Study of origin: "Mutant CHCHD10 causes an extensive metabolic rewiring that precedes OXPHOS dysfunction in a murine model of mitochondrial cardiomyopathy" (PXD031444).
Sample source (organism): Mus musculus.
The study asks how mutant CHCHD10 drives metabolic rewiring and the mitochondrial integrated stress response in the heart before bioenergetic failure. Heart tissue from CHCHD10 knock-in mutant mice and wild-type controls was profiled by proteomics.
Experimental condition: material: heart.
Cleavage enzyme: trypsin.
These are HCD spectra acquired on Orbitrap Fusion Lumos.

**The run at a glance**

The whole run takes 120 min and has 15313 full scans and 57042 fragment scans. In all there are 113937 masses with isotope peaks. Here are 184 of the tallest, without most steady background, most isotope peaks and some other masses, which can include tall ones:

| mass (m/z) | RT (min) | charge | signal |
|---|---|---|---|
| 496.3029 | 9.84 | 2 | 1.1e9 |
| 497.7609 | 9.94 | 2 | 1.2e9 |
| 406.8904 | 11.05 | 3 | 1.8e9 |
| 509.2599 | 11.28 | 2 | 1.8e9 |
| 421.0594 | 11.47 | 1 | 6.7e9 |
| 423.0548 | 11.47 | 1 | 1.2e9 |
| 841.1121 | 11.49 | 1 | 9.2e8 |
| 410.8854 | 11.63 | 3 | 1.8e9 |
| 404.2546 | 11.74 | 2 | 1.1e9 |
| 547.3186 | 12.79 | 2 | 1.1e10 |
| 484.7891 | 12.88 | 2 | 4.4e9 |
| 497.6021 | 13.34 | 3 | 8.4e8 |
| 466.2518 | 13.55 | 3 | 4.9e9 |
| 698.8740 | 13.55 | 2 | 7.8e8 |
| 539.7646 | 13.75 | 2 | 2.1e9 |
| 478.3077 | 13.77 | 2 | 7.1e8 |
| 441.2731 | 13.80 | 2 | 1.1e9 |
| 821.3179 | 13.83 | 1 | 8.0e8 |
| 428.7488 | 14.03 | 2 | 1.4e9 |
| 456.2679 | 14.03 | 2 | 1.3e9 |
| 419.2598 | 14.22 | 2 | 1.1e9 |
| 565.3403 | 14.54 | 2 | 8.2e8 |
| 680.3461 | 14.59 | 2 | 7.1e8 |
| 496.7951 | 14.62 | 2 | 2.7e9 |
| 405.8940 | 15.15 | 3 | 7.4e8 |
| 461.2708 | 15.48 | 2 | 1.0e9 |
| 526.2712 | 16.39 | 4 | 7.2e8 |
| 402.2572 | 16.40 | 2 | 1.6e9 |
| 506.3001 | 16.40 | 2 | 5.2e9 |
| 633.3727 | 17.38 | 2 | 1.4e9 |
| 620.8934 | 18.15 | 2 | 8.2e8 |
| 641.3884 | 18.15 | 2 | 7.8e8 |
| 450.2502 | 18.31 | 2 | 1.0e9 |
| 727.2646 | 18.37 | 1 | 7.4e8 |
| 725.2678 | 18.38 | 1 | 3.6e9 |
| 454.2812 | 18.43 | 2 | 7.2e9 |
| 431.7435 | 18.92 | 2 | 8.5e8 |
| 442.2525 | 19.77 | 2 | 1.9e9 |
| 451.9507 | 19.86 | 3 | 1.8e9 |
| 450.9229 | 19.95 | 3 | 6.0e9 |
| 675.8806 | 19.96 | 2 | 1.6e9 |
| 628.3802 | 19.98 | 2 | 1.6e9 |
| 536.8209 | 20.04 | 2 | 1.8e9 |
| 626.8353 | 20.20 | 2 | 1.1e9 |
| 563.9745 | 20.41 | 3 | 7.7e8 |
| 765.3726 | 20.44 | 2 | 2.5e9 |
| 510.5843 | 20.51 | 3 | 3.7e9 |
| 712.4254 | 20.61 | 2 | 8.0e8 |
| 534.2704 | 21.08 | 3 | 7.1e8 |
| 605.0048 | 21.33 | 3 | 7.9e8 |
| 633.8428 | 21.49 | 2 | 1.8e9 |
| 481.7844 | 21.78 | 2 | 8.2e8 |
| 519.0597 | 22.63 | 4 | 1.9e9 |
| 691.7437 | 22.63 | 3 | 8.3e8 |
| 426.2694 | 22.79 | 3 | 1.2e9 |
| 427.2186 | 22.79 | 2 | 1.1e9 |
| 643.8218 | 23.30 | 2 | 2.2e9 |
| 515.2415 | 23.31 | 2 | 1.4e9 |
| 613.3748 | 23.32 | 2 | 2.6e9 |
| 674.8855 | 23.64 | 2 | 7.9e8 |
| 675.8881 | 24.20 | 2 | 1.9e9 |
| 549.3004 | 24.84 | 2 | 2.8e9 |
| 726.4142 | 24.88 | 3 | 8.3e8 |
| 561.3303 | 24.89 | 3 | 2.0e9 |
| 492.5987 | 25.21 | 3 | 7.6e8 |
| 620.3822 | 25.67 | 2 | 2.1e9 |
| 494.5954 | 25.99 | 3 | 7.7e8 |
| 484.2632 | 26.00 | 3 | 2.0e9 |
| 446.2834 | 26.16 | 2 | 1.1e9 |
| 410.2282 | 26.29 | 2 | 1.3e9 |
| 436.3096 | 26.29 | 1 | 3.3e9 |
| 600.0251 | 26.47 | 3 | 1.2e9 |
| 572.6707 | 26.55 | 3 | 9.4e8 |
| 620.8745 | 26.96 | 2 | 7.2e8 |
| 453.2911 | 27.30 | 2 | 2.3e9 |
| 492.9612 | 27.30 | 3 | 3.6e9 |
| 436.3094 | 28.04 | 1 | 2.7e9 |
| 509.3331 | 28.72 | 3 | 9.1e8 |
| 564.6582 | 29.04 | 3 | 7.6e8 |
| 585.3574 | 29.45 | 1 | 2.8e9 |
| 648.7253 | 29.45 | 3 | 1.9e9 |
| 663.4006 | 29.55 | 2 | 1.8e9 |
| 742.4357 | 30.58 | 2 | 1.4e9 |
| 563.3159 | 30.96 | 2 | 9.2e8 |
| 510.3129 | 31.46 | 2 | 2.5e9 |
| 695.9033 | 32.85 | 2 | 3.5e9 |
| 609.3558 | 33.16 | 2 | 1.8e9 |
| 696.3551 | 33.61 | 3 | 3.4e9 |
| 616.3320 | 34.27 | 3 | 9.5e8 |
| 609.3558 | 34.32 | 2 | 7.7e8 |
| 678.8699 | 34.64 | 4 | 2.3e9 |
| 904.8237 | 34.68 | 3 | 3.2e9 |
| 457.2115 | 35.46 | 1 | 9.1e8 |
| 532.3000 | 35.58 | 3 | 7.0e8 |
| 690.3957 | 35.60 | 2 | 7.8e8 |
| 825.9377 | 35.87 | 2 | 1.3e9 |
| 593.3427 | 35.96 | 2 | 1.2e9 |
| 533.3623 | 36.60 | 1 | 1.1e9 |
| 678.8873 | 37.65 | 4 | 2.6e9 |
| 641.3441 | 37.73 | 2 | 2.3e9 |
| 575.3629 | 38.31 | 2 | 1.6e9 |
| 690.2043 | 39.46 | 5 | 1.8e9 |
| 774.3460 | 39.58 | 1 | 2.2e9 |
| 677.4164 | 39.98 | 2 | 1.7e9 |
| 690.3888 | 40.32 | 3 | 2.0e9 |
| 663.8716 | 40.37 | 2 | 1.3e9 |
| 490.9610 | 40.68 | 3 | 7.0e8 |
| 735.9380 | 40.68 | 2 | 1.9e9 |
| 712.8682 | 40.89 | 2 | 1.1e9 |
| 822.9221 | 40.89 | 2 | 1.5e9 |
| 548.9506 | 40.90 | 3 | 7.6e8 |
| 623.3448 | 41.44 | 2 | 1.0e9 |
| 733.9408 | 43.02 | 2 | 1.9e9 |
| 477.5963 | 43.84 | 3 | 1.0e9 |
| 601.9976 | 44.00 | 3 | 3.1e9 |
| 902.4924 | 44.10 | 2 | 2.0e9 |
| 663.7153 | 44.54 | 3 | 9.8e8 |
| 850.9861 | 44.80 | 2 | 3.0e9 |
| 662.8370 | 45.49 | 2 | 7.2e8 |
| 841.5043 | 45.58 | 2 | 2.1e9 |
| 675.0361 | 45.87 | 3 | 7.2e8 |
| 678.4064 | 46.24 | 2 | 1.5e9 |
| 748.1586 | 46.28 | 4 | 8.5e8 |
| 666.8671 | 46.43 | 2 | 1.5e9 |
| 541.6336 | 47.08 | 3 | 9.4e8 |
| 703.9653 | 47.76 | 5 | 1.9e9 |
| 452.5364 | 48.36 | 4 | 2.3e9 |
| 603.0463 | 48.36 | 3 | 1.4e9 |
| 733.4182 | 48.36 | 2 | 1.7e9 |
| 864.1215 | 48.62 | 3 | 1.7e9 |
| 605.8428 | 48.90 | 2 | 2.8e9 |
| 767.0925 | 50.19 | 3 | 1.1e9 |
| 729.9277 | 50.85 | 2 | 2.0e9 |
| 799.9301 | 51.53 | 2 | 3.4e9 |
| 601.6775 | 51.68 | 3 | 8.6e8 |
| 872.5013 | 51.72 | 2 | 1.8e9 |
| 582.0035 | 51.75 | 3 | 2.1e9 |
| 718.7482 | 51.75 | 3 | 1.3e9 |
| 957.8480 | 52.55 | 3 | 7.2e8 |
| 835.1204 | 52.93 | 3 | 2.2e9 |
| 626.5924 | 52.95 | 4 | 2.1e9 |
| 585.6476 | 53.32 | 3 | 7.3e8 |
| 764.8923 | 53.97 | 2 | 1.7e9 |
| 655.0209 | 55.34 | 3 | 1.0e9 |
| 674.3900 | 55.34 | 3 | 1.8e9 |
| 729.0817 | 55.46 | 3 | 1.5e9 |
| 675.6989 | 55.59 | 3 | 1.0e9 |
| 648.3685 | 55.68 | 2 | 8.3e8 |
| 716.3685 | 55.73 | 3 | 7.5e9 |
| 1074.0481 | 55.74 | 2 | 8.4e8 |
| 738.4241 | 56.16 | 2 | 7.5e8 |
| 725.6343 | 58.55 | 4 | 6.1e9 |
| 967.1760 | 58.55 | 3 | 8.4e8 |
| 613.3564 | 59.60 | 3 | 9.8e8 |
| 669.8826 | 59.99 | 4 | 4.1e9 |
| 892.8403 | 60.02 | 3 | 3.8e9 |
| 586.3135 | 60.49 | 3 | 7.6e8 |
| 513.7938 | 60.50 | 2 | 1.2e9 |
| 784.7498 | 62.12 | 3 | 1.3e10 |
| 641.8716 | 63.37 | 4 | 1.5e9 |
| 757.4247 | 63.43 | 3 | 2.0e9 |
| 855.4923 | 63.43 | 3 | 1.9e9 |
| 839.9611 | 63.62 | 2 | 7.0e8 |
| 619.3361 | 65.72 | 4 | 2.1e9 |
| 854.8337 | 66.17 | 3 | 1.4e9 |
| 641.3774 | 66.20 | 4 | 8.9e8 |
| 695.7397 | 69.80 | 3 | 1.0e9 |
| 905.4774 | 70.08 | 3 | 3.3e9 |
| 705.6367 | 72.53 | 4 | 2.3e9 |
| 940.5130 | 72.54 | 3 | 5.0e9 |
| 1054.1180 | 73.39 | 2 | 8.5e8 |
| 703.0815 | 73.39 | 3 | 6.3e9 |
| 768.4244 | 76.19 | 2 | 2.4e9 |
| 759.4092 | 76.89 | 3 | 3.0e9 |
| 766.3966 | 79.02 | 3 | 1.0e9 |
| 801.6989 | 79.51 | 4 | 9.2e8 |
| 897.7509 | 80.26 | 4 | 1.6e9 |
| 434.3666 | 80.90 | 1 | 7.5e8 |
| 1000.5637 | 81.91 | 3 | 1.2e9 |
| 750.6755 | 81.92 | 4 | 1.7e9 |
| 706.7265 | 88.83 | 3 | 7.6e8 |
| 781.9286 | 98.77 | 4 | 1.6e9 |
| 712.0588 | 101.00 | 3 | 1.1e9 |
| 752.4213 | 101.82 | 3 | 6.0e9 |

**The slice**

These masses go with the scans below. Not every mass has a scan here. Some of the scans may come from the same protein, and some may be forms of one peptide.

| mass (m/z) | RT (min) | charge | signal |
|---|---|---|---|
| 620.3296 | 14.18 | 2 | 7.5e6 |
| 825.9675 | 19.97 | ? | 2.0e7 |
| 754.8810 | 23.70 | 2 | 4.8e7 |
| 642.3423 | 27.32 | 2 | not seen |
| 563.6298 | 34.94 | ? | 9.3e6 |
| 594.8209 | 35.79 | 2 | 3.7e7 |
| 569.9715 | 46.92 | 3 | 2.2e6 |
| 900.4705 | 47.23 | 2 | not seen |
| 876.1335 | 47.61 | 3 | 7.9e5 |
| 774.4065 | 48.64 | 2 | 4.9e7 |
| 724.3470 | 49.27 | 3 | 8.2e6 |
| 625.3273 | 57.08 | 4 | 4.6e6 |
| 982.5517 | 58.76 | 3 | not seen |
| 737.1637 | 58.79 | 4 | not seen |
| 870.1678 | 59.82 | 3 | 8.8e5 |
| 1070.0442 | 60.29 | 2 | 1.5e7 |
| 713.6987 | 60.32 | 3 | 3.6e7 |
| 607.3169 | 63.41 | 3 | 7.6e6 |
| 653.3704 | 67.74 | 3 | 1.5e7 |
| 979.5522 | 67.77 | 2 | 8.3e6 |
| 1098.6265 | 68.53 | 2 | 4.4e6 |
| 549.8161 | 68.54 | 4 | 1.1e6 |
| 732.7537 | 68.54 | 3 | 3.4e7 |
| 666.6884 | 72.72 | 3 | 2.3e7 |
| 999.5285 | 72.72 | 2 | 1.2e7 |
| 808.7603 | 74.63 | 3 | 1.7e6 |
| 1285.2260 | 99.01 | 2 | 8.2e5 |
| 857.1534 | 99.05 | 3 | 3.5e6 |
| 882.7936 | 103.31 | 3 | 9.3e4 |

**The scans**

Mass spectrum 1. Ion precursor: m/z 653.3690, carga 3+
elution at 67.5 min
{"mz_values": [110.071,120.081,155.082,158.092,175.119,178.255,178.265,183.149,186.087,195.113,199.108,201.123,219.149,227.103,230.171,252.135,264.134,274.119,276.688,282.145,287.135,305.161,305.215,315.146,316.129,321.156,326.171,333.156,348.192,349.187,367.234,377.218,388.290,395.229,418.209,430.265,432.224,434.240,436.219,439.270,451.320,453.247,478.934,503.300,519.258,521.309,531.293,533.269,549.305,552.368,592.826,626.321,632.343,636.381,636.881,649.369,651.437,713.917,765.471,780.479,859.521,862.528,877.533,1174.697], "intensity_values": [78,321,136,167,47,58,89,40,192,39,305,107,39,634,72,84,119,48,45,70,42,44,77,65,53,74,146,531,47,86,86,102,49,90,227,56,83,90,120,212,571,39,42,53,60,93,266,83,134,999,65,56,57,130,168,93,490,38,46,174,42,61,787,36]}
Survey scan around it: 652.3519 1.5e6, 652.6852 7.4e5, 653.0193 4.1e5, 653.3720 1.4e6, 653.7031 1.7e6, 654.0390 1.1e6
Annotation: 120.08 imm(F), 155.08 int PG, 158.09 a_2+, 186.09 b_2+, 195.11 int PP, 199.11 int TP, 201.12 int VT, 227.10 int PE, 252.14 int PGP, 264.13 int PPS-H2O, 276.69 y_2++, 282.15 int PPS, 305.16 a_3+, 305.22 tag ion, 315.15 b_3-H2O+, 316.13 b_3-NH3+, 326.17 int PEV, 333.16 b_3+, 348.19 int FVT, 349.19 int PGPP, 395.23 int PPSI, 430.27 y_5-H2O++, 432.22 b_4+, 436.22 int PGPPS, 439.27 y_5++, 451.32 y_1+, 533.27 b_5+, 549.31 int PGPPSI, 552.37 y_2+, 636.38 y_9++, 636.88 y_9++ isotope, 651.44 y_3+, 780.48 y_4+, 859.52 y_5-H2O+, 877.53 y_5+, 1174.70 y_8+
Ranked matches:
1) NAFVTPGPPSIPEVTK(tmtpro): confident
Protein: Titin (Ttn, A2ASS6)

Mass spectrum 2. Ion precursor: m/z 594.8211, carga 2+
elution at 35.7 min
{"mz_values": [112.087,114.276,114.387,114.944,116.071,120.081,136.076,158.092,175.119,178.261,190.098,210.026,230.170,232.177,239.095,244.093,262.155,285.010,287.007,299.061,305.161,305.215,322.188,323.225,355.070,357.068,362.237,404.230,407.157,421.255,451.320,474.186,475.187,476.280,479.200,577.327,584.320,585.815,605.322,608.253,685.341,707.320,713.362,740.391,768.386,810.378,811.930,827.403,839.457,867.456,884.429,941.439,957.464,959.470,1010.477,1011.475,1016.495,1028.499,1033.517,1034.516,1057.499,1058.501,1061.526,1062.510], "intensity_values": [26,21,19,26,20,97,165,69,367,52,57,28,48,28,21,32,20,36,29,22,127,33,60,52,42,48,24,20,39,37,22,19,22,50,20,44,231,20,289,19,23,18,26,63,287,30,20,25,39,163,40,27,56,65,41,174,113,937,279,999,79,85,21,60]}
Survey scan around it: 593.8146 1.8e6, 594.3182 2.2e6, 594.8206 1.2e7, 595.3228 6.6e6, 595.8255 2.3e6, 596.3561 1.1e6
Annotation: 112.09 imm(R-NH3), 120.08 imm(F), 136.08 imm(Y), 158.09 y_1-NH3+, 175.12 y_1+, 305.16 y_2-NH3+, 305.22 tag ion, 322.19 y_2+, 362.24 b_1+, 404.23 y_3-NH3+, 407.16 int NEY, 421.26 y_3+, 476.28 b_2+, 577.33 a_3+, 584.32 y_4+, 585.82 precursor-H2O++, 605.32 b_3+, 713.36 y_5+, 740.39 a_4+, 768.39 b_4+, 810.38 y_6-NH3+, 827.40 y_6+, 839.46 a_5+, 867.46 b_5+
Ranked matches:
1) (tmtpro)-GNEYVFR: confident
Protein: Titin (Ttn, A2ASS6)

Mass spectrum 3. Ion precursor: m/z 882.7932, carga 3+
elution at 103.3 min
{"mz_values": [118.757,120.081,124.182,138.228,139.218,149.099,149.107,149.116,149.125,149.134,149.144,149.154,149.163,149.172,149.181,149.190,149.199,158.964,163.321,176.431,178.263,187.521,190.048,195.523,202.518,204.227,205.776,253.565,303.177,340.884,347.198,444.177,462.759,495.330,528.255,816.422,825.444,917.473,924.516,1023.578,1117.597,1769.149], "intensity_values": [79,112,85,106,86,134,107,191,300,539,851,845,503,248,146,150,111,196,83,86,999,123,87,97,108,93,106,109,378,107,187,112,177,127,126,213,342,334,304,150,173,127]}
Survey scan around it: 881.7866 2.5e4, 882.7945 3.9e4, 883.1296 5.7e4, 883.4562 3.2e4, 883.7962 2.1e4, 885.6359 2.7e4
Annotation: 120.08 imm(F), 303.18 y_2+, 816.42 y_7+, 825.44 b_5+, 917.47 y_8+, 924.52 b_6+, 1023.58 b_7+, 1117.60 y_10+
Ranked matches:
1) (tmtpro)-ASFTNVVETEFTVTGLVEDQR: fairly confident
Protein: Titin (Ttn, A2ASS6)

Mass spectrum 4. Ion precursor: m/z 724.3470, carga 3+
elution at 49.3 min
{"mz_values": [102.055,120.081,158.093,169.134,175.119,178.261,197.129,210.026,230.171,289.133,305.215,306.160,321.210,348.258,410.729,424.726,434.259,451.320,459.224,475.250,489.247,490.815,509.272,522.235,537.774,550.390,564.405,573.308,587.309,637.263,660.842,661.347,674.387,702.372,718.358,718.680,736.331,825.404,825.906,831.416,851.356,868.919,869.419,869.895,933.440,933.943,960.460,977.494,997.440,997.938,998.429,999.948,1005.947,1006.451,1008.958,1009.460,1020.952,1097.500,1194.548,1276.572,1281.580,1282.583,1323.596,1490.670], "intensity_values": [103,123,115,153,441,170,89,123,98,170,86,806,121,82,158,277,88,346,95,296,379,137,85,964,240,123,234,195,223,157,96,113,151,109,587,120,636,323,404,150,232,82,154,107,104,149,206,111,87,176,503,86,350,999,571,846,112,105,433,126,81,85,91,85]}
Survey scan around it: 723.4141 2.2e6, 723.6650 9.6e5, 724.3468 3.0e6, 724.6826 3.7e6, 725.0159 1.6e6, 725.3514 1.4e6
Annotation: 102.06 imm(E), 120.08 imm(F), 158.09 y_1-NH3+, 169.13 int PV-CO, 175.12 y_1+, 197.13 int PV, 289.13 y_2-NH3+, 305.22 tag ion, 306.16 y_2+, 424.73 b_4++, 434.26 b_1+, 459.22 int PVFD, 489.25 b_5++, 522.24 y_4+, 537.77 b_6++, 587.31 b_7++, 637.26 y_5+, 660.84 b_8++, 661.35 b_8++ isotope, 702.37 b_3-NH3+, 718.36 b_9++, 736.33 y_6+, 825.40 b_11++, 825.91 b_11++ isotope, 831.42 b_4-NH3+, 851.36 y_7+, 868.92 b_12++, 869.42 b_12++ isotope, 933.44 b_13++, 933.94 b_13++ isotope, 960.46 b_5-NH3+, 977.49 b_5+, 998.43 y_8+, 1097.50 y_9+, 1194.55 y_10+, 1323.60 y_11+
Ranked matches:
1) (tmtpro)-EREEEPVFDVDSEMR: confident
Protein: Titin (Ttn, A2ASS6)

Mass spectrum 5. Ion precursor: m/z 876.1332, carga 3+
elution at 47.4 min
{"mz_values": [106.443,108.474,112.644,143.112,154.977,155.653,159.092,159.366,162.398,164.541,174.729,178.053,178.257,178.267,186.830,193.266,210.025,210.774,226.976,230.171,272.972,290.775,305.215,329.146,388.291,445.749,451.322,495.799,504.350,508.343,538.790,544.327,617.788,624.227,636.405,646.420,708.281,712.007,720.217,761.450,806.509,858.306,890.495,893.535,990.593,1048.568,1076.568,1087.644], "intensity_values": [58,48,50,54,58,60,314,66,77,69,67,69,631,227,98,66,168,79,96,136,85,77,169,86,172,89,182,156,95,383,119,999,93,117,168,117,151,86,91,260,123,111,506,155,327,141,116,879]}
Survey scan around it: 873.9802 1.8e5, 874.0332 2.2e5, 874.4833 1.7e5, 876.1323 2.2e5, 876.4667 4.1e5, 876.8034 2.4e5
Annotation: 159.09 imm(W), 305.22 tag ion, 329.15 int AAAD, 445.75 b_6++, 451.32 y_1+, 495.80 y_7++, 504.35 b_2+, 508.34 y_2+, 538.79 b_7++, 544.33 y_8++, 636.41 y_3+, 646.42 b_4+, 761.45 b_5+, 806.51 y_5+, 890.50 b_6+, 893.54 y_6+, 990.59 y_7+, 1076.57 b_7+, 1087.64 y_8+
Ranked matches:
1) K(tmtpro)AAADEWTTC(cam)TPPSGLQGK(tmtpro): confident
Protein: Titin (Ttn, A2ASS6)

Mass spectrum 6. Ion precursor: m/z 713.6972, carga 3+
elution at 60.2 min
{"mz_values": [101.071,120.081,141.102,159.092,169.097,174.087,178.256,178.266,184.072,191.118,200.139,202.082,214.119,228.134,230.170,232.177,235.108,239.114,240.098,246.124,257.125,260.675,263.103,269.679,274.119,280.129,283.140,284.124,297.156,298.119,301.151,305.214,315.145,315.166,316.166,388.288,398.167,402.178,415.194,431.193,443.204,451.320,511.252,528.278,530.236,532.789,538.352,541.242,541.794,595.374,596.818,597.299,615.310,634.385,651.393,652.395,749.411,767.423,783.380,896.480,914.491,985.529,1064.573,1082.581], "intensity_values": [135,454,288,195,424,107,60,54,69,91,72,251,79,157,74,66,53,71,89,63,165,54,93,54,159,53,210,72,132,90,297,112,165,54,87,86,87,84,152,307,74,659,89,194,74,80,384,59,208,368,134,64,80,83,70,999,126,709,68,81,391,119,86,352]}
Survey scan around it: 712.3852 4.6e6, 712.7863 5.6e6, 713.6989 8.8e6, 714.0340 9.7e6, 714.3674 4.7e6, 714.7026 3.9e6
Annotation: 101.07 imm(Q), 120.08 imm(F), 141.10 int PA-CO, 159.09 imm(W), 169.10 int PA, 174.09 a_2+, 184.07 b_2-H2O+, 200.14 int NL-CO, 202.08 b_2+, 214.12 int VN, 228.13 int NL, 235.11 int FD-CO, 246.12 int SW-CO, 257.13 int QQ, 260.68 y_2-H2O++, 263.10 int FD, 269.68 y_2++, 274.12 int SW, 283.14 b_3-H2O+, 284.12 b_3-NH3+, 297.16 int QPA, 301.15 b_3+, 305.21 tag ion, 315.15 int WQ, 315.17 int NLS, 316.17 int PAF, 398.17 b_4-NH3+, 402.18 int SWQ, 415.19 b_4+, 431.19 int PAFD, 443.20 int WQQ, 451.32 y_1+, 511.25 b_5-NH3+, 528.28 b_5+, 530.24 int SWQQ, 532.79 y_8-H2O++, 538.35 y_2+, 541.79 y_8++, 595.37 y_3+, 596.82 y_9-H2O++, 597.30 b_6-H2O+, 615.31 b_6+, 634.39 y_4-H2O+, 652.40 y_4+, 749.41 y_5-H2O+, 767.42 y_5+, 783.38 b_7-H2O+, 896.48 y_6-H2O+, 914.49 y_6+, 985.53 y_7+, 1064.57 y_8-H2O+, 1082.58 y_8+
Ranked matches:
1) NSVNLSWQQPAFDGGSK(tmtpro): confident
Protein: Titin (Ttn, A2ASS6)

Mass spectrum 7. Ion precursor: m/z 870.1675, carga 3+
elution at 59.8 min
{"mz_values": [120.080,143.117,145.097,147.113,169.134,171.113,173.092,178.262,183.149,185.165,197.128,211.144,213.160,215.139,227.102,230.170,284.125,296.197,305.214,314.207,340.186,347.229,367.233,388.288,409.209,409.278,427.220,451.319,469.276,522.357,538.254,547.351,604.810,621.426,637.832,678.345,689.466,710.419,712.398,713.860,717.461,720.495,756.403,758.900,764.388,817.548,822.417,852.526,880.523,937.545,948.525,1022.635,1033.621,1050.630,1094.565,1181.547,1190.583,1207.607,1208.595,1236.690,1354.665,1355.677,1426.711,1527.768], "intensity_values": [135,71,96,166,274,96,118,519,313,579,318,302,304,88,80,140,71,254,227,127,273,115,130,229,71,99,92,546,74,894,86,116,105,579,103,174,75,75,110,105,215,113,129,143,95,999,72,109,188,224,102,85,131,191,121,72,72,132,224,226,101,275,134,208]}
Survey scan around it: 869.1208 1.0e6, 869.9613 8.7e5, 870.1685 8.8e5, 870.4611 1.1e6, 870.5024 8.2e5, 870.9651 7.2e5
Annotation: 143.12 a_2+, 171.11 b_2+, 284.13 int GEP, 296.20 int PVV, 305.21 tag ion, 340.19 int EPL, 367.23 int PVVA, 409.28 y_5++, 427.22 int PLES, 451.32 y_1+, 469.28 b_6++, 522.36 y_2+, 621.43 y_3+, 689.47 a_4+, 710.42 int NK(tmtpro)Y, 717.46 b_4+, 720.50 y_4+, 817.55 y_5+, 852.53 a_5+, 880.52 b_5+, 937.55 b_6+, 1022.64 a_7+, 1033.62 y_7+, 1050.63 b_7+, 1236.69 b_9+
Ranked matches:
1) AVNK(tmtpro)YGIGEPLESEPVVAK(tmtpro): confident
Protein: Titin (Ttn, A2ASS6)

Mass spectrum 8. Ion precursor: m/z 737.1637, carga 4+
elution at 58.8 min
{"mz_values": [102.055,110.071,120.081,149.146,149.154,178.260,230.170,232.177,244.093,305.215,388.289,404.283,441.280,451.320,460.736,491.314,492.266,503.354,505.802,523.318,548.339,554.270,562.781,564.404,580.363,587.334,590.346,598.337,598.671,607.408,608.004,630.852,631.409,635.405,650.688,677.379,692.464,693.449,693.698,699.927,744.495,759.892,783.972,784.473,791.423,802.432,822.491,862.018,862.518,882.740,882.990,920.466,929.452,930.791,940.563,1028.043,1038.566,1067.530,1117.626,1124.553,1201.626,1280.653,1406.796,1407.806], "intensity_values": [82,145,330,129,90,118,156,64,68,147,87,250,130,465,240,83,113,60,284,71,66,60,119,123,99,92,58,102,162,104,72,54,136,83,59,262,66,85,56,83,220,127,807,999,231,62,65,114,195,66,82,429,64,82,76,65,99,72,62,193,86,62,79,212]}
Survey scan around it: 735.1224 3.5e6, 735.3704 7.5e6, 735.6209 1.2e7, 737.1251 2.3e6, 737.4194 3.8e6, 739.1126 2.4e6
Annotation: 102.06 imm(E), 120.08 imm(F), 305.22 tag ion, 404.28 b_1+, 451.32 y_1+, 491.31 b_2+, 548.34 b_3+, 607.41 y_3+, 635.41 y_6++, 677.38 b_4+, 699.93 y_7++, 783.97 y_9++, 784.47 y_9++ isotope, 791.42 b_5+, 862.02 y_11++, 862.52 y_11++ isotope, 920.47 b_6+, 1067.53 b_7+, 1124.55 b_8+, 1280.65 b_10+
Ranked matches:
1) (tmtpro)-VSGENEFGVGVPAETK(tmtpro)EGVK(tmtpro): confident
Protein: Titin (Ttn, A2ASS6)

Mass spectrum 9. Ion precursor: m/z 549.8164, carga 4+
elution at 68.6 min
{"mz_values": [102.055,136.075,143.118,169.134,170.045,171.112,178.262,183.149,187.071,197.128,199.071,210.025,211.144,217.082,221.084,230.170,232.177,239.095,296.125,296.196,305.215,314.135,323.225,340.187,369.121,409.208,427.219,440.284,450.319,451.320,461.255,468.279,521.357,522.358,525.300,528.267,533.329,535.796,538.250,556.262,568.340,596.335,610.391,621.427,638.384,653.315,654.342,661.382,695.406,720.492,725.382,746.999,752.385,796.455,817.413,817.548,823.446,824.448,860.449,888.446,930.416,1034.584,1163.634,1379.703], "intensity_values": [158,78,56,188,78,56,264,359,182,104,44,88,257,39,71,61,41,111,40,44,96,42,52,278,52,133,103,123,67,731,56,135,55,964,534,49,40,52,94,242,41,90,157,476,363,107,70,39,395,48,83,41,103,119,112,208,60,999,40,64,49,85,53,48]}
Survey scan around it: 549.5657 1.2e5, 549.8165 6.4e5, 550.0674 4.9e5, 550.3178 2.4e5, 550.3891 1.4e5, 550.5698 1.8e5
Against scan 7, the neutral mass is about 412.24 Da lighter. Recurring here: that scan's y_1+, y_2+, y_3+, y_4+ and y_5+. Shifted by that mass: scan 7's b_5+ to 468.28 (b_1+ here), b_6+ to 525.30 (b_2+ here), b_7+ to 638.38 (b_3+ here), b_9+ to 824.45 (b_5+ here).
Annotation: 102.06 imm(E), 136.08 imm(Y), 143.12 int GI-CO, 169.13 int PV-CO, 171.11 int GI, 183.15 int PL-CO, 187.07 int GE, 197.13 int PV, 199.07 int ES-H2O, 211.14 int PL, 217.08 int ES, 296.13 int SEP-H2O, 296.20 int PVV, 305.22 tag ion, 314.14 int SEP, 340.19 int EPL, 427.22 int PLES, 440.28 a_1+, 451.32 y_1+, 468.28 b_1+, 522.36 y_2+, 525.30 b_2+, 556.26 int PLESE, 610.39 a_3+, 621.43 y_3+, 638.38 b_3+, 653.32 int PLESEP, 695.41 b_4+, 720.49 y_4+, 796.46 a_5+, 817.55 y_5+, 824.45 b_5+, 1034.58 b_7+, 1163.63 b_8+, 1379.70 b_10+
Ranked matches:
1) (tmtpro)-YGIGEPLESEPVVAK(tmtpro): confident
Protein: Titin (Ttn, A2ASS6)

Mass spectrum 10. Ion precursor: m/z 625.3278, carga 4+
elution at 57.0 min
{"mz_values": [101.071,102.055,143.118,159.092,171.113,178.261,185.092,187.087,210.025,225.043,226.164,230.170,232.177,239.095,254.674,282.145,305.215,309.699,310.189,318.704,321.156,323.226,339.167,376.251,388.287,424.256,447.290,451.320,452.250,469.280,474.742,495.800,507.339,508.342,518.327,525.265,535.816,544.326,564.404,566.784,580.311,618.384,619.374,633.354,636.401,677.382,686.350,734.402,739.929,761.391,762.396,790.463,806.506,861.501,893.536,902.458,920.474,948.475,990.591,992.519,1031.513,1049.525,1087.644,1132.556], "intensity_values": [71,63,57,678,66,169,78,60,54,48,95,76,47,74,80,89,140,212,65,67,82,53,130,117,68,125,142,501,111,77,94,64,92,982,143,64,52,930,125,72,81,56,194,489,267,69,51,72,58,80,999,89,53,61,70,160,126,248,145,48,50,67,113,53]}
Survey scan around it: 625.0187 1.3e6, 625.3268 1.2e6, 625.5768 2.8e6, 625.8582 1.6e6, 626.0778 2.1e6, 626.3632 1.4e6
Relative to scan 5, this peptide measures about 128.10 Da lighter. Shared peaks include scan 5's y_2+, y_3+, y_5+, y_6+, y_7+, y_7++, y_8+ and y_8++. Shifted by that mass: that scan's b_2+ to 376.25 (b_1+ here), b_4+ to 518.33 (b_3+ here), b_5+ to 633.35 (b_4+ here), b_6+ to 762.40 (b_5+ here), b_7+ to 948.48 (b_6+ here).
Annotation: 101.07 imm(Q), 102.06 imm(E), 143.12 int GL-CO, 159.09 imm(W), 171.11 int GL, 185.09 int PS, 226.16 y_1++, 254.67 y_2++, 282.15 int PPS, 305.22 tag ion, 310.19 y_3-NH3++, 318.70 y_3++, 339.17 int PPSG, 376.25 b_1+, 447.29 b_2+, 451.32 y_1+, 452.25 int PPSGL, 495.80 y_7++, 508.34 y_2+, 518.33 b_3+, 535.82 y_8-NH3++, 544.33 y_8++, 580.31 int PPSGLQ, 619.37 y_3-NH3+, 633.35 b_4+, 636.40 y_3+, 734.40 a_5+, 762.40 b_5+, 806.51 y_5+, 893.54 y_6+, 948.48 b_6+, 990.59 y_7+, 1031.51 b_7-H2O+, 1049.53 b_7+, 1087.64 y_8+, 1132.56 b_8-H2O+
Ranked matches:
1) (tmtpro)-AAADEWTTC(cam)TPPSGLQGK(tmtpro): confident
Protein: Titin (Ttn, A2ASS6)

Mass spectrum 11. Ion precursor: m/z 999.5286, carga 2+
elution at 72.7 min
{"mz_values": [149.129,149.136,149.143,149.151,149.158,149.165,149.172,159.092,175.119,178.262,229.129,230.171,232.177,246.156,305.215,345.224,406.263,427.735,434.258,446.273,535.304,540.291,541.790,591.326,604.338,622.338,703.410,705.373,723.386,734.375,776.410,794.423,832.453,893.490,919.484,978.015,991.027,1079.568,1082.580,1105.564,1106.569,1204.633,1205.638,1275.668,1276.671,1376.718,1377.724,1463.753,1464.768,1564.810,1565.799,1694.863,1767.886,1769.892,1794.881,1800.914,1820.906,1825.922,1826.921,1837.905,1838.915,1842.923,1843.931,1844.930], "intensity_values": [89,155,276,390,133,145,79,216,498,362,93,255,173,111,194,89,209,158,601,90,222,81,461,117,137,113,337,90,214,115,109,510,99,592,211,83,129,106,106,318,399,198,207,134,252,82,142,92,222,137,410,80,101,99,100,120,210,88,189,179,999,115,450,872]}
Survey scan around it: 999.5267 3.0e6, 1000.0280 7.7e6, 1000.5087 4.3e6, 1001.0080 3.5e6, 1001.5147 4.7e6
Annotation: 159.09 imm(W), 175.12 y_1+, 229.13 y_2-NH3+, 246.16 y_2+, 305.22 tag ion, 345.22 y_3+, 406.26 a_1+, 434.26 b_1+, 446.27 y_4+, 535.30 b_2+, 604.34 y_6+, 622.34 b_3+, 703.41 y_7+, 705.37 b_4-H2O+, 723.39 b_4+, 776.41 b_5-H2O+, 794.42 b_5+, 832.45 y_8+, 893.49 b_6+, 919.48 y_9+, 1079.57 b_7+, 1105.56 y_10+, 1106.57 y_10+ isotope, 1204.63 y_11+, 1205.64 y_11+ isotope, 1275.67 y_12+, 1376.72 y_13+, 1463.75 y_14+, 1564.81 y_15+
Ranked matches:
1) (tmtpro)-ETSTAVWSEVSATVAR: confident
Protein: Titin (Ttn, A2ASS6)

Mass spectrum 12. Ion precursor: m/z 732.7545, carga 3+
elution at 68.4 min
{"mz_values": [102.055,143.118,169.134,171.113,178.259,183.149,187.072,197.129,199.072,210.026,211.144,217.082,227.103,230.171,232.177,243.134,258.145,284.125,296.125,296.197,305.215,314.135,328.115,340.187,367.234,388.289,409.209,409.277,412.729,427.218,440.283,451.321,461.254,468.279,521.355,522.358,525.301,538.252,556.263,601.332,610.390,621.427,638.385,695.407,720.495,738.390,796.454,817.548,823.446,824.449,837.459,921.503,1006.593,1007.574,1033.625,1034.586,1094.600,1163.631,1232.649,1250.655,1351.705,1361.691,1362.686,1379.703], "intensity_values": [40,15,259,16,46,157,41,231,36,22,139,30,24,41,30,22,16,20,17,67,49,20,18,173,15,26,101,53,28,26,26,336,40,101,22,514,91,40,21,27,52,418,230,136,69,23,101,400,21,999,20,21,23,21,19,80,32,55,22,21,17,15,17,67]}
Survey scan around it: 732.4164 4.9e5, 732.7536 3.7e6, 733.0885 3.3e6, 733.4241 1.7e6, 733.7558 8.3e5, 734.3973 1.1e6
Same neutral mass as scan 9, at another charge and at about the same time. Recurring here: scan 9's b_7+, b_8+, b_10+, y_1+, y_2+, y_3+, y_4+ and y_5+.
Annotation: 102.06 imm(E), 143.12 int GI-CO, 169.13 int PV-CO, 171.11 int GI, 183.15 int PL-CO, 187.07 int GE, 197.13 int PV, 199.07 int ES-H2O, 211.14 int PL, 217.08 int ES, 227.10 int EP, 243.13 int LE, 284.13 int GEP, 296.13 int SEP-H2O, 296.20 int PVV, 305.22 tag ion, 314.14 int SEP, 340.19 int EPL, 367.23 int PVVA, 409.28 y_5++, 427.22 int PLES, 440.28 a_1+, 451.32 y_1+, 468.28 b_1+, 522.36 y_2+, 525.30 b_2+, 556.26 int PLESE, 610.39 a_3+, 621.43 y_3+, 638.39 b_3+, 695.41 b_4+, 720.50 y_4+, 796.45 a_5+, 817.55 y_5+, 824.45 b_5+, 921.50 b_6+, 1006.59 a_7+, 1033.63 y_7+, 1034.59 b_7+, 1163.63 b_8+, 1232.65 b_9-H2O+, 1250.66 b_9+, 1351.71 a_10+, 1361.69 b_10-H2O+, 1362.69 b_10-H2O+ isotope, 1379.70 b_10+
Ranked matches:
1) (tmtpro)-YGIGEPLESEPVVAK(tmtpro): confident
Protein: Titin (Ttn, A2ASS6)

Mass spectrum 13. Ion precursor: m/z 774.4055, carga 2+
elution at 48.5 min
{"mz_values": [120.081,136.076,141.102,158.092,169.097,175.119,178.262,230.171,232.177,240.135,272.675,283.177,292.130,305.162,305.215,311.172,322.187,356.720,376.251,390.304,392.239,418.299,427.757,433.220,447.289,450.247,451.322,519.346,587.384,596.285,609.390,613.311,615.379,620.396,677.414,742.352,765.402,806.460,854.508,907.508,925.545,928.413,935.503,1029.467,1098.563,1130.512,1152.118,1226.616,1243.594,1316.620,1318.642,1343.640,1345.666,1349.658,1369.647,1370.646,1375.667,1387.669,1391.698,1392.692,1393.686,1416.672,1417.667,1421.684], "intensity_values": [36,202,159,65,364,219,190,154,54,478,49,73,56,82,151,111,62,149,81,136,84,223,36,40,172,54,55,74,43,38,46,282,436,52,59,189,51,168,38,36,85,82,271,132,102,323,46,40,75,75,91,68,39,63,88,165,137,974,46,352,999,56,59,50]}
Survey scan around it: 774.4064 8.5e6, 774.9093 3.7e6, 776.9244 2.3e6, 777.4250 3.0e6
Annotation: 120.08 imm(F), 136.08 imm(Y), 158.09 y_1-NH3+, 175.12 y_1+, 305.16 y_2-NH3+, 305.22 tag ion, 322.19 y_2+, 390.30 a_1+, 418.30 b_1+, 433.22 y_3-NH3+, 450.25 y_3+, 519.35 b_2+, 596.29 y_4-NH3+, 613.31 y_4+, 620.40 b_3+, 677.41 b_4+, 742.35 y_5+, 765.40 precursor-H2O++, 806.46 b_5+, 907.51 a_6+, 928.41 y_7+, 935.50 b_6+, 1029.47 y_8+, 1098.56 b_7+, 1130.51 y_9+, 1226.62 b_8+
Ranked matches:
1) (tmtpro)-LTTGEEYQFR: confident
Protein: Titin (Ttn, A2ASS6)

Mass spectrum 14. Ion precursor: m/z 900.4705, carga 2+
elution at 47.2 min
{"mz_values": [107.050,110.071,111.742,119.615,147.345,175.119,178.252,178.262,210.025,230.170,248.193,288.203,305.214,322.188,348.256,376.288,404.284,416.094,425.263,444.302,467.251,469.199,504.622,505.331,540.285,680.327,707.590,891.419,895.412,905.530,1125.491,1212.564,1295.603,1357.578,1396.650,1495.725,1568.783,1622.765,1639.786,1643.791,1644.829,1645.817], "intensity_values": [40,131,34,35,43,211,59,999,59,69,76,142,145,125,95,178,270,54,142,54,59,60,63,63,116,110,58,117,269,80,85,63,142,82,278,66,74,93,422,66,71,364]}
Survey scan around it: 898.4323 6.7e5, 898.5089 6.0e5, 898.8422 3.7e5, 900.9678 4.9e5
Annotation: 110.07 imm(H), 175.12 y_1+, 305.21 tag ion, 322.19 y_2+, 376.29 a_1+, 404.28 b_1+, 505.33 b_2+, 895.41 y_7+, 905.53 b_6+, 1125.49 y_9+, 1295.60 y_11+, 1396.65 y_12+
Ranked matches:
1) (tmtpro)-VTGLTEGHSYEFR: confident
Protein: Titin (Ttn, A2ASS6)

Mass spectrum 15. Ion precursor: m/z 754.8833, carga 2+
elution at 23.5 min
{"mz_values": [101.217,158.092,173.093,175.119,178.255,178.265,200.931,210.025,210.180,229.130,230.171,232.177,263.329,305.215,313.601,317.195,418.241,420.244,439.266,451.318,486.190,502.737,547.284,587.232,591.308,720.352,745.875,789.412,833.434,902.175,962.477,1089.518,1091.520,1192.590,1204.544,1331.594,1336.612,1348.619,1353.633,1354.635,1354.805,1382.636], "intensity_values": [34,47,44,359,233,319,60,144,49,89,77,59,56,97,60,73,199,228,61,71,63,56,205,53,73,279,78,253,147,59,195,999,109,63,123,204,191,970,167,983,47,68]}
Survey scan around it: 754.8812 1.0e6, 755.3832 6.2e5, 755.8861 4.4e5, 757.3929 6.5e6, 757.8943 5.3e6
Annotation: 158.09 y_1-NH3+, 173.09 int TA, 175.12 y_1+, 229.13 y_2-NH3+, 305.22 tag ion, 317.20 y_3+, 418.24 y_4+, 420.24 b_1+, 547.28 y_5+, 591.31 b_3+, 720.35 b_4+, 745.88 precursor-H2O++, 789.41 y_7+, 833.43 b_5+, 962.48 b_6+, 1089.52 y_10+, 1091.52 b_7+
Ranked matches:
1) (tmtpro)-DGNELEETAAR: confident
Protein: Titin (Ttn, A2ASS6)

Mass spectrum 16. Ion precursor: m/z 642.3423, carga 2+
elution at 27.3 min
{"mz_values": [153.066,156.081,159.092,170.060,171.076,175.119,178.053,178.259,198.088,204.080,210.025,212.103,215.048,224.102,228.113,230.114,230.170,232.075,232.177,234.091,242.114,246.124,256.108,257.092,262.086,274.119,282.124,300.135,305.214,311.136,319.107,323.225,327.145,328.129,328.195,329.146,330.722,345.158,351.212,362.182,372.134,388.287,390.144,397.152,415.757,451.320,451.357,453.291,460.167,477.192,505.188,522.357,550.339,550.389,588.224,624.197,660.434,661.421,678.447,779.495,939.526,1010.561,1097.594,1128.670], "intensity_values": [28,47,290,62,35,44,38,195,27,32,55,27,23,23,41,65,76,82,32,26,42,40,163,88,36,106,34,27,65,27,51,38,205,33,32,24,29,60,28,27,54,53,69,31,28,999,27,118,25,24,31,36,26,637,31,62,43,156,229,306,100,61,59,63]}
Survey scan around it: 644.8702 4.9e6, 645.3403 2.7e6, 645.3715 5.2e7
Annotation: 159.09 imm(W), 204.08 int AC(cam)-CO, 212.10 int TQ-H2O, 230.11 int TQ, 232.08 int AC(cam), 234.09 int C(cam)T-CO, 246.12 a_2+, 256.11 b_2-H2O+, 262.09 int C(cam)T, 274.12 b_2+, 305.21 tag ion, 319.11 int SAC(cam), 327.15 b_3-H2O+, 345.16 b_3+, 372.13 int C(cam)TQ-H2O, 390.14 int C(cam)TQ, 451.32 y_1+, 477.19 a_4+, 505.19 b_4+, 550.39 y_2+, 588.22 b_5-H2O+, 660.43 y_3-H2O+, 661.42 y_3-NH3+, 678.45 y_3+, 779.50 y_4+, 939.53 y_5+, 1010.56 y_6+, 1097.59 y_7+
Ranked matches:
1) WSAC(cam)TQVK(tmtpro): confident
Protein: Titin (Ttn, A2ASS6)

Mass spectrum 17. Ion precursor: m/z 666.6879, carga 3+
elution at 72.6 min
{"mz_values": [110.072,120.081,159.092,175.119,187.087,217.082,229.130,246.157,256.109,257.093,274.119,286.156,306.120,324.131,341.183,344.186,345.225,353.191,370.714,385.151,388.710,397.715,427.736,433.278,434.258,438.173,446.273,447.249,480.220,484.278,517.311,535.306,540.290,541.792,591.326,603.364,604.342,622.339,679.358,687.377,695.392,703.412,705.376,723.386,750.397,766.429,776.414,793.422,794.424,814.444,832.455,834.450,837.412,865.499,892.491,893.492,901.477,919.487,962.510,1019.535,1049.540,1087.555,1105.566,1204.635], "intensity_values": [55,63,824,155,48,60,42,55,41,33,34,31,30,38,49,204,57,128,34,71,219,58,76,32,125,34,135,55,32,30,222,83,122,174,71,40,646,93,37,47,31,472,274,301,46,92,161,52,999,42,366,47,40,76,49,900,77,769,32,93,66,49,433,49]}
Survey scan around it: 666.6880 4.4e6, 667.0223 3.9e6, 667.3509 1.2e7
Same neutral mass as scan 11, at another charge and at about the same time. The peaks in common include scan 11's y_3+, y_4+, y_6+, y_7+, y_8+, y_9+, y_10+ and y_11+.
Annotation: 159.09 imm(W), 175.12 y_1+, 217.08 int SE, 229.13 y_2-NH3+, 246.16 y_2+, 256.11 int WS-H2O, 274.12 int WS, 286.16 int VW, 345.23 y_3+, 434.26 b_1+, 446.27 y_4+, 517.31 y_5+, 535.31 b_2+, 604.34 y_6+, 622.34 b_3+, 695.39 a_4+, 703.41 y_7+, 705.38 b_4-H2O+, 723.39 b_4+, 766.43 a_5+, 776.41 b_5-H2O+, 794.42 b_5+, 814.44 y_8-H2O+, 832.46 y_8+, 865.50 a_6+, 893.49 b_6+, 901.48 y_9-H2O+, 919.49 y_9+, 1087.56 y_10-H2O+, 1105.57 y_10+, 1204.64 y_11+
Ranked matches:
1) (tmtpro)-ETSTAVWSEVSATVAR: confident
Protein: Titin (Ttn, A2ASS6)
Likely also present: (tmtpro)-QM(ox)EQISQFLQAAER (3+, m/z 667.02): 687.38 y_6+, 834.45 y_7+, 837.41 b_4+, 962.51 y_8+, 1049.54 y_9+

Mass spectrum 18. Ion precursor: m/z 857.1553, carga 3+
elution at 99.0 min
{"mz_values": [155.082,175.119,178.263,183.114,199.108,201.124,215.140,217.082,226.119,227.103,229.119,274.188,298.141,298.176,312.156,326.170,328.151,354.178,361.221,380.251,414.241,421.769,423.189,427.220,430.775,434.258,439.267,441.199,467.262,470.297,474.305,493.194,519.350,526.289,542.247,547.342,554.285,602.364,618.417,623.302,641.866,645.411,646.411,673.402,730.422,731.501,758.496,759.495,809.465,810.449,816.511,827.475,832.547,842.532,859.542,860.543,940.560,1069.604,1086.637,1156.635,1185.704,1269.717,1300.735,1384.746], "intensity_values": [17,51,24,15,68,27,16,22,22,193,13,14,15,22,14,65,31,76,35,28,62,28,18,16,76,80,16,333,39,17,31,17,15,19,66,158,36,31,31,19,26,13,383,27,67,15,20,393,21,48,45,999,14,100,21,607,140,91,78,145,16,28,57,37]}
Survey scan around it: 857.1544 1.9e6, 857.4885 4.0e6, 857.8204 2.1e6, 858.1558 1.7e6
Annotation: 155.08 int PG, 175.12 y_1+, 183.11 int LS-H2O, 199.11 int TP, 201.12 int LS, 215.14 int IT, 217.08 int SE, 226.12 int PGA, 227.10 int PE, 229.12 int EV, 274.19 y_2+, 326.17 int PEV, 328.15 int TPE, 354.18 int PGAQ, 361.22 y_3+, 414.24 y_8++, 427.22 int TPEV, 434.26 b_1+, 441.20 int PEVD, 467.26 int PGAQI, 474.31 y_4+, 519.35 a_2+, 547.34 b_2+, 554.29 int PEVDL, 602.36 y_5+, 618.42 a_3+, 646.41 b_3+, 673.40 y_6+, 730.42 y_7+, 731.50 a_4+, 759.50 b_4+, 809.47 y_8-H2O+, 810.45 y_8-NH3+, 827.48 y_8+, 832.55 a_5+, 842.53 b_5-H2O+, 860.54 b_5+, 940.56 y_9+, 1069.60 y_10+, 1086.64 b_7+, 1156.64 y_11+, 1185.70 b_8+, 1269.72 y_12+, 1300.74 b_9+, 1384.75 y_13+
Ranked matches:
1) (tmtpro)-ELVITPEVDLSEIPGAQISVR: confident
Protein: Titin (Ttn, A2ASS6)

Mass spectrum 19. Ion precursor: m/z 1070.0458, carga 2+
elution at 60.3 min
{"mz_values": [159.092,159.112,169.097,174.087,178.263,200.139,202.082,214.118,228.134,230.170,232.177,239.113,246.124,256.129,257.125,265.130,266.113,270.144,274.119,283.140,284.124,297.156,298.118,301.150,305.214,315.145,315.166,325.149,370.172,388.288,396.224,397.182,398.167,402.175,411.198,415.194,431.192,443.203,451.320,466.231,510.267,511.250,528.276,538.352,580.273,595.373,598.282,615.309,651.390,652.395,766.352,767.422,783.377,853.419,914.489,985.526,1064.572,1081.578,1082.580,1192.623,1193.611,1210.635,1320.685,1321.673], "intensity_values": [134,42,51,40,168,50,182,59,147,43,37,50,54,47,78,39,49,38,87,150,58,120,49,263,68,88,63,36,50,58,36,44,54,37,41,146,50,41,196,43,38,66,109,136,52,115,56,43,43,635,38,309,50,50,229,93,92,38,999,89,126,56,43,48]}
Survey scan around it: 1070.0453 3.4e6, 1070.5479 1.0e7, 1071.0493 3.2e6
Same neutral mass as scan 6, at another charge and at about the same time. Recurring here: that scan's y_1+, y_2+, y_3+, y_4+, y_5+, y_6+, y_7+ and y_8+.
Annotation: 159.09 imm(W), 169.10 int PA, 174.09 a_2+, 200.14 int NL-CO, 202.08 b_2+, 214.12 int VN, 228.13 int NL, 246.12 int SW-CO, 257.13 int QQ, 274.12 int SW, 283.14 b_3-H2O+, 284.12 b_3-NH3+, 297.16 int QPA, 301.15 b_3+, 305.21 tag ion, 315.15 int WQ, 315.17 int NLS, 397.18 b_4-H2O+, 398.17 b_4-NH3+, 402.18 int SWQ, 415.19 b_4+, 431.19 int PAFD, 443.20 int WQQ, 451.32 y_1+, 510.27 b_5-H2O+, 511.25 b_5-NH3+, 528.28 b_5+, 538.35 y_2+, 595.37 y_3+, 598.28 b_6-NH3+, 615.31 b_6+, 652.40 y_4+, 767.42 y_5+, 783.38 b_7-H2O+, 914.49 y_6+, 985.53 y_7+, 1064.57 y_8-H2O+, 1082.58 y_8+, 1192.62 y_9-H2O+, 1193.61 y_9-NH3+, 1210.64 y_9+, 1320.69 y_10-H2O+, 1321.67 y_10-NH3+
Ranked matches:
1) NSVNLSWQQPAFDGGSK(tmtpro): confident
Protein: Titin (Ttn, A2ASS6)

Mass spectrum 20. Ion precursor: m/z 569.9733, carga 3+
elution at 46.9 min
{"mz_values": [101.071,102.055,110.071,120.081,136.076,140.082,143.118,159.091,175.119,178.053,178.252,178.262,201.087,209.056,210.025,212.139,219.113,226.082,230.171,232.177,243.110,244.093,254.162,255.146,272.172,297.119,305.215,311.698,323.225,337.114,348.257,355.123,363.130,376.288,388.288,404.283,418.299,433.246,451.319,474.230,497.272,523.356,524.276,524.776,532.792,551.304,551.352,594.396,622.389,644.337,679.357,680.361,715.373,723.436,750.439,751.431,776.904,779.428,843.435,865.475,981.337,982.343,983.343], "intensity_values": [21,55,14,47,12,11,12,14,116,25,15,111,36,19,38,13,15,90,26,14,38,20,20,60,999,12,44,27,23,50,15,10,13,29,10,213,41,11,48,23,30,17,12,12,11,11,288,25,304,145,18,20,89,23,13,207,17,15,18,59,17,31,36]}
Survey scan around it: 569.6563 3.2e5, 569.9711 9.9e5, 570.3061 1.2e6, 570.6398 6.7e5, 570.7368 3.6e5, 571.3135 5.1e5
Annotation: 101.07 imm(Q), 102.06 imm(E), 120.08 imm(F), 175.12 y_1+, 201.09 int AE, 219.11 int FA, 226.08 int EN-H2O, 243.11 int NQ, 244.09 int EN, 254.16 y_2-H2O+, 255.15 y_2-NH3+, 272.17 y_2+, 305.22 tag ion, 376.29 a_1+, 404.28 b_1+, 474.23 y_4+, 523.36 a_2+, 551.35 b_2+, 594.40 a_3+, 622.39 b_3+, 644.34 y_6+, 715.37 y_7+, 723.44 a_4+, 751.43 b_4+, 843.44 y_8+, 865.48 b_5+
Ranked matches:
1) (tmtpro)-VFAENQAGLSDPR: confident
Protein: Titin (Ttn, A2ASS6)

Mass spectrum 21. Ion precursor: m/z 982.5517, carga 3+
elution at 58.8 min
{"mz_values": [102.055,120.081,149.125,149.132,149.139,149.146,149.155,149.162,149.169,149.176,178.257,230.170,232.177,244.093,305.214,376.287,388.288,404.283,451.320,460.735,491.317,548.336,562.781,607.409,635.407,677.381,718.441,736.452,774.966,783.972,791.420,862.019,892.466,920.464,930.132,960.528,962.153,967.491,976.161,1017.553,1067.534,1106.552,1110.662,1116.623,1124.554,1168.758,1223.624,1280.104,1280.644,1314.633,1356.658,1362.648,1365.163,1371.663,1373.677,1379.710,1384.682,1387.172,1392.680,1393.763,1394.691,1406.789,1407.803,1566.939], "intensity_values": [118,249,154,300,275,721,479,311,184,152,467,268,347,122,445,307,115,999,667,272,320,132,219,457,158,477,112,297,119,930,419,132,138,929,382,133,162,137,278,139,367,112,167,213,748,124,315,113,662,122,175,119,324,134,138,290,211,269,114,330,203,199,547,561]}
The same neutral mass as scan 8, in a different charge state and at about the same time. Shared peaks include scan 8's b_7+, b_8+, b_10+, y_1+, y_3+, y_6++, y_9++ and y_11++.
Annotation: 102.06 imm(E), 120.08 imm(F), 244.09 int EN, 305.21 tag ion, 376.29 a_1+, 404.28 b_1+, 451.32 y_1+, 491.32 b_2+, 548.34 b_3+, 607.41 y_3+, 635.41 y_6++, 677.38 b_4+, 718.44 y_4-H2O+, 736.45 y_4+, 774.97 y_9-H2O++, 783.97 y_9++, 791.42 b_5+, 862.02 y_11++, 892.47 a_6+, 920.46 b_6+, 960.53 int PAETK(tmtpro)E, 1067.53 b_7+, 1106.55 b_8-H2O+, 1124.55 b_8+, 1168.76 y_5+, 1223.62 b_9+, 1280.64 b_10+, 1379.71 b_11+, 1566.94 y_9+
Ranked matches:
1) (tmtpro)-VSGENEFGVGVPAETK(tmtpro)EGVK(tmtpro): confident
Protein: Titin (Ttn, A2ASS6)

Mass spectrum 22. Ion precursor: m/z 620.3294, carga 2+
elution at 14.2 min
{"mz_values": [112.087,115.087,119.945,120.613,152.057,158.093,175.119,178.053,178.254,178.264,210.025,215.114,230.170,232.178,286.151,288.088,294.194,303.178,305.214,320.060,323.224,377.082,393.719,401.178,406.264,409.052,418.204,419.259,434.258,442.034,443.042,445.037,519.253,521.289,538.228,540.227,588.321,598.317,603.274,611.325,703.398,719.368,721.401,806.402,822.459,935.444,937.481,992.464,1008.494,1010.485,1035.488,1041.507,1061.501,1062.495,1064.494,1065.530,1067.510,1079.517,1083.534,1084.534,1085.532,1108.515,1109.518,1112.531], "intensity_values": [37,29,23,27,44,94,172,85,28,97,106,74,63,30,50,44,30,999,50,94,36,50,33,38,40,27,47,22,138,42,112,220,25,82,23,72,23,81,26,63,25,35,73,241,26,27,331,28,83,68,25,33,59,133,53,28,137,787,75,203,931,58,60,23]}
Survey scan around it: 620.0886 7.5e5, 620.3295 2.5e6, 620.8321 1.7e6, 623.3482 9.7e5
Annotation: 112.09 imm(R-NH3), 158.09 y_1-NH3+, 175.12 y_1+, 215.11 y_2-NH3+, 286.15 y_3-NH3+, 303.18 y_3+, 305.21 tag ion, 401.18 y_4-NH3+, 406.26 a_1+, 418.20 y_4+, 434.26 b_1+, 519.25 y_5+, 521.29 b_2+, 603.27 y_6-NH3+, 611.33 precursor-H2O++, 703.40 b_4-H2O+, 719.37 y_7+, 721.40 b_4+, 806.40 y_8+, 822.46 b_5+, 937.48 b_6+, 1065.53 b_8+
Ranked matches:
1) (tmtpro)-ESVTTDAGR: confident
Protein: Titin (Ttn, A2ASS6)

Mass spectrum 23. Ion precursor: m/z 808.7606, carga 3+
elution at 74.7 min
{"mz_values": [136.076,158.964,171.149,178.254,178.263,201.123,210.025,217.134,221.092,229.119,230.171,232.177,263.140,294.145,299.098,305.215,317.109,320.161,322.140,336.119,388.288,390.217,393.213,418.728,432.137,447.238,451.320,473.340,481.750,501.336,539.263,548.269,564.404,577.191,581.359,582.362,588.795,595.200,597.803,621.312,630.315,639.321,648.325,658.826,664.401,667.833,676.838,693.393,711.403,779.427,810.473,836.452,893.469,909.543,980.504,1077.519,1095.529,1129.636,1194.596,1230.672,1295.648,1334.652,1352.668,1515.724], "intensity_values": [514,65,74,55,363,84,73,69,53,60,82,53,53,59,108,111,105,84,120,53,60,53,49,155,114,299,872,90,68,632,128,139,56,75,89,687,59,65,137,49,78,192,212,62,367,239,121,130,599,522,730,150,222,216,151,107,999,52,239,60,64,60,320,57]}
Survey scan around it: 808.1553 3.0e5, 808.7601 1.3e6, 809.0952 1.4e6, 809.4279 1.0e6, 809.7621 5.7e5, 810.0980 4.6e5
Annotation: 136.08 imm(Y), 201.12 int VT, 221.09 int GY, 229.12 int VE, 263.14 int VY, 305.22 tag ion, 317.11 int DGGS, 320.16 int GYV, 322.14 int TGY, 336.12 int YDG, 451.32 y_1+, 473.34 a_2+, 501.34 b_2+, 582.36 y_2+, 664.40 b_3+, 693.39 y_3-H2O+, 711.40 y_3+, 779.43 b_4+, 810.47 y_4+, 836.45 b_5+, 893.47 b_6+, 909.54 y_5+, 980.50 b_7+, 1077.52 b_8-H2O+, 1095.53 b_8+, 1129.64 y_7+, 1194.60 b_9+, 1230.67 y_8+, 1295.65 b_10+, 1334.65 b_11-H2O+, 1352.67 b_11+, 1515.72 b_12+
Ranked matches:
1) (tmtpro)-PVYDGGSDVTGYVVEMK(tmtpro): confident
Protein: Titin (Ttn, A2ASS6)

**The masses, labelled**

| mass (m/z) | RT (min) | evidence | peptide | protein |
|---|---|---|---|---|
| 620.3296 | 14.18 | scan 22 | (tmtpro)-ESVTTDAGR | Ttn |
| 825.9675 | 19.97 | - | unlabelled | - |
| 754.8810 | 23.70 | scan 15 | (tmtpro)-DGNELEETAAR | Ttn |
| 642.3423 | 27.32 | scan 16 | WSAC(cam)TQVK(tmtpro) | Ttn |
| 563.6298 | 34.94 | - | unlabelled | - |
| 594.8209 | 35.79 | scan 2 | (tmtpro)-GNEYVFR | Ttn |
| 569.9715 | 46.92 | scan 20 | (tmtpro)-VFAENQAGLSDPR | Ttn |
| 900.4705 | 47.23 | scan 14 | (tmtpro)-VTGLTEGHSYEFR | Ttn |
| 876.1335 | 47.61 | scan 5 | K(tmtpro)AAADEWTTC(cam)TPPSGLQGK(tmtpro) | Ttn |
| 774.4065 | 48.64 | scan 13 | (tmtpro)-LTTGEEYQFR | Ttn |
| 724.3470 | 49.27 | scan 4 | (tmtpro)-EREEEPVFDVDSEMR | Ttn |
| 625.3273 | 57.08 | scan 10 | (tmtpro)-AAADEWTTC(cam)TPPSGLQGK(tmtpro) | Ttn |
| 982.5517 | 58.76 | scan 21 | (tmtpro)-VSGENEFGVGVPAETK(tmtpro)EGVK(tmtpro) | Ttn |
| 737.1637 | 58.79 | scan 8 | (tmtpro)-VSGENEFGVGVPAETK(tmtpro)EGVK(tmtpro) | Ttn |
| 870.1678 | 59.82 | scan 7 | AVNK(tmtpro)YGIGEPLESEPVVAK(tmtpro) | Ttn |
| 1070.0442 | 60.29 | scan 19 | NSVNLSWQQPAFDGGSK(tmtpro) | Ttn |
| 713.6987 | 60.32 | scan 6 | NSVNLSWQQPAFDGGSK(tmtpro) | Ttn |
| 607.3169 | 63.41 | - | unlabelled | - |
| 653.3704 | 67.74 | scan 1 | NAFVTPGPPSIPEVTK(tmtpro) | Ttn |
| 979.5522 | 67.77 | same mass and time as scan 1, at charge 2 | NAFVTPGPPSIPEVTK(tmtpro) | Ttn |
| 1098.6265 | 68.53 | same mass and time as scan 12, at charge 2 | (tmtpro)-YGIGEPLESEPVVAK(tmtpro) | Ttn |
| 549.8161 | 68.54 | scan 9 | (tmtpro)-YGIGEPLESEPVVAK(tmtpro) | Ttn |
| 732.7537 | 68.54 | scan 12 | (tmtpro)-YGIGEPLESEPVVAK(tmtpro) | Ttn |
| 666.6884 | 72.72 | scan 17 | (tmtpro)-ETSTAVWSEVSATVAR | Ttn |
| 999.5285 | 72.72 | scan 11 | (tmtpro)-ETSTAVWSEVSATVAR | Ttn |
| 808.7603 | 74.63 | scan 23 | (tmtpro)-PVYDGGSDVTGYVVEMK(tmtpro) | Ttn |
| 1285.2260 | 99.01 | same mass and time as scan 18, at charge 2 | (tmtpro)-ELVITPEVDLSEIPGAQISVR | Ttn |
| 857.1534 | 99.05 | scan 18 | (tmtpro)-ELVITPEVDLSEIPGAQISVR | Ttn |
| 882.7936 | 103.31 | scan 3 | (tmtpro)-ASFTNVVETEFTVTGLVEDQR | Ttn |

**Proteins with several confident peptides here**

- Scans 1, 2, 3, 4, 5, 6, 7, 8, 9, 10, 11, 12, 13, 14, 15, 16, 17, 18, 19, 20, 21, 22 and 23: 19 peptides of Titin (Ttn, A2ASS6). These scans cover residues 26441-26461, 26533-26543, 26752-26764, 26832-26850, 27131-27138, 27968-27982, 28140-28159, 28236-28248, 28327-28335, 28400-28415, 28423-28432, 28571-28587, 28822-28828, 28831-28865, 28979-28995 and 29345-29365 of its 35213 residues.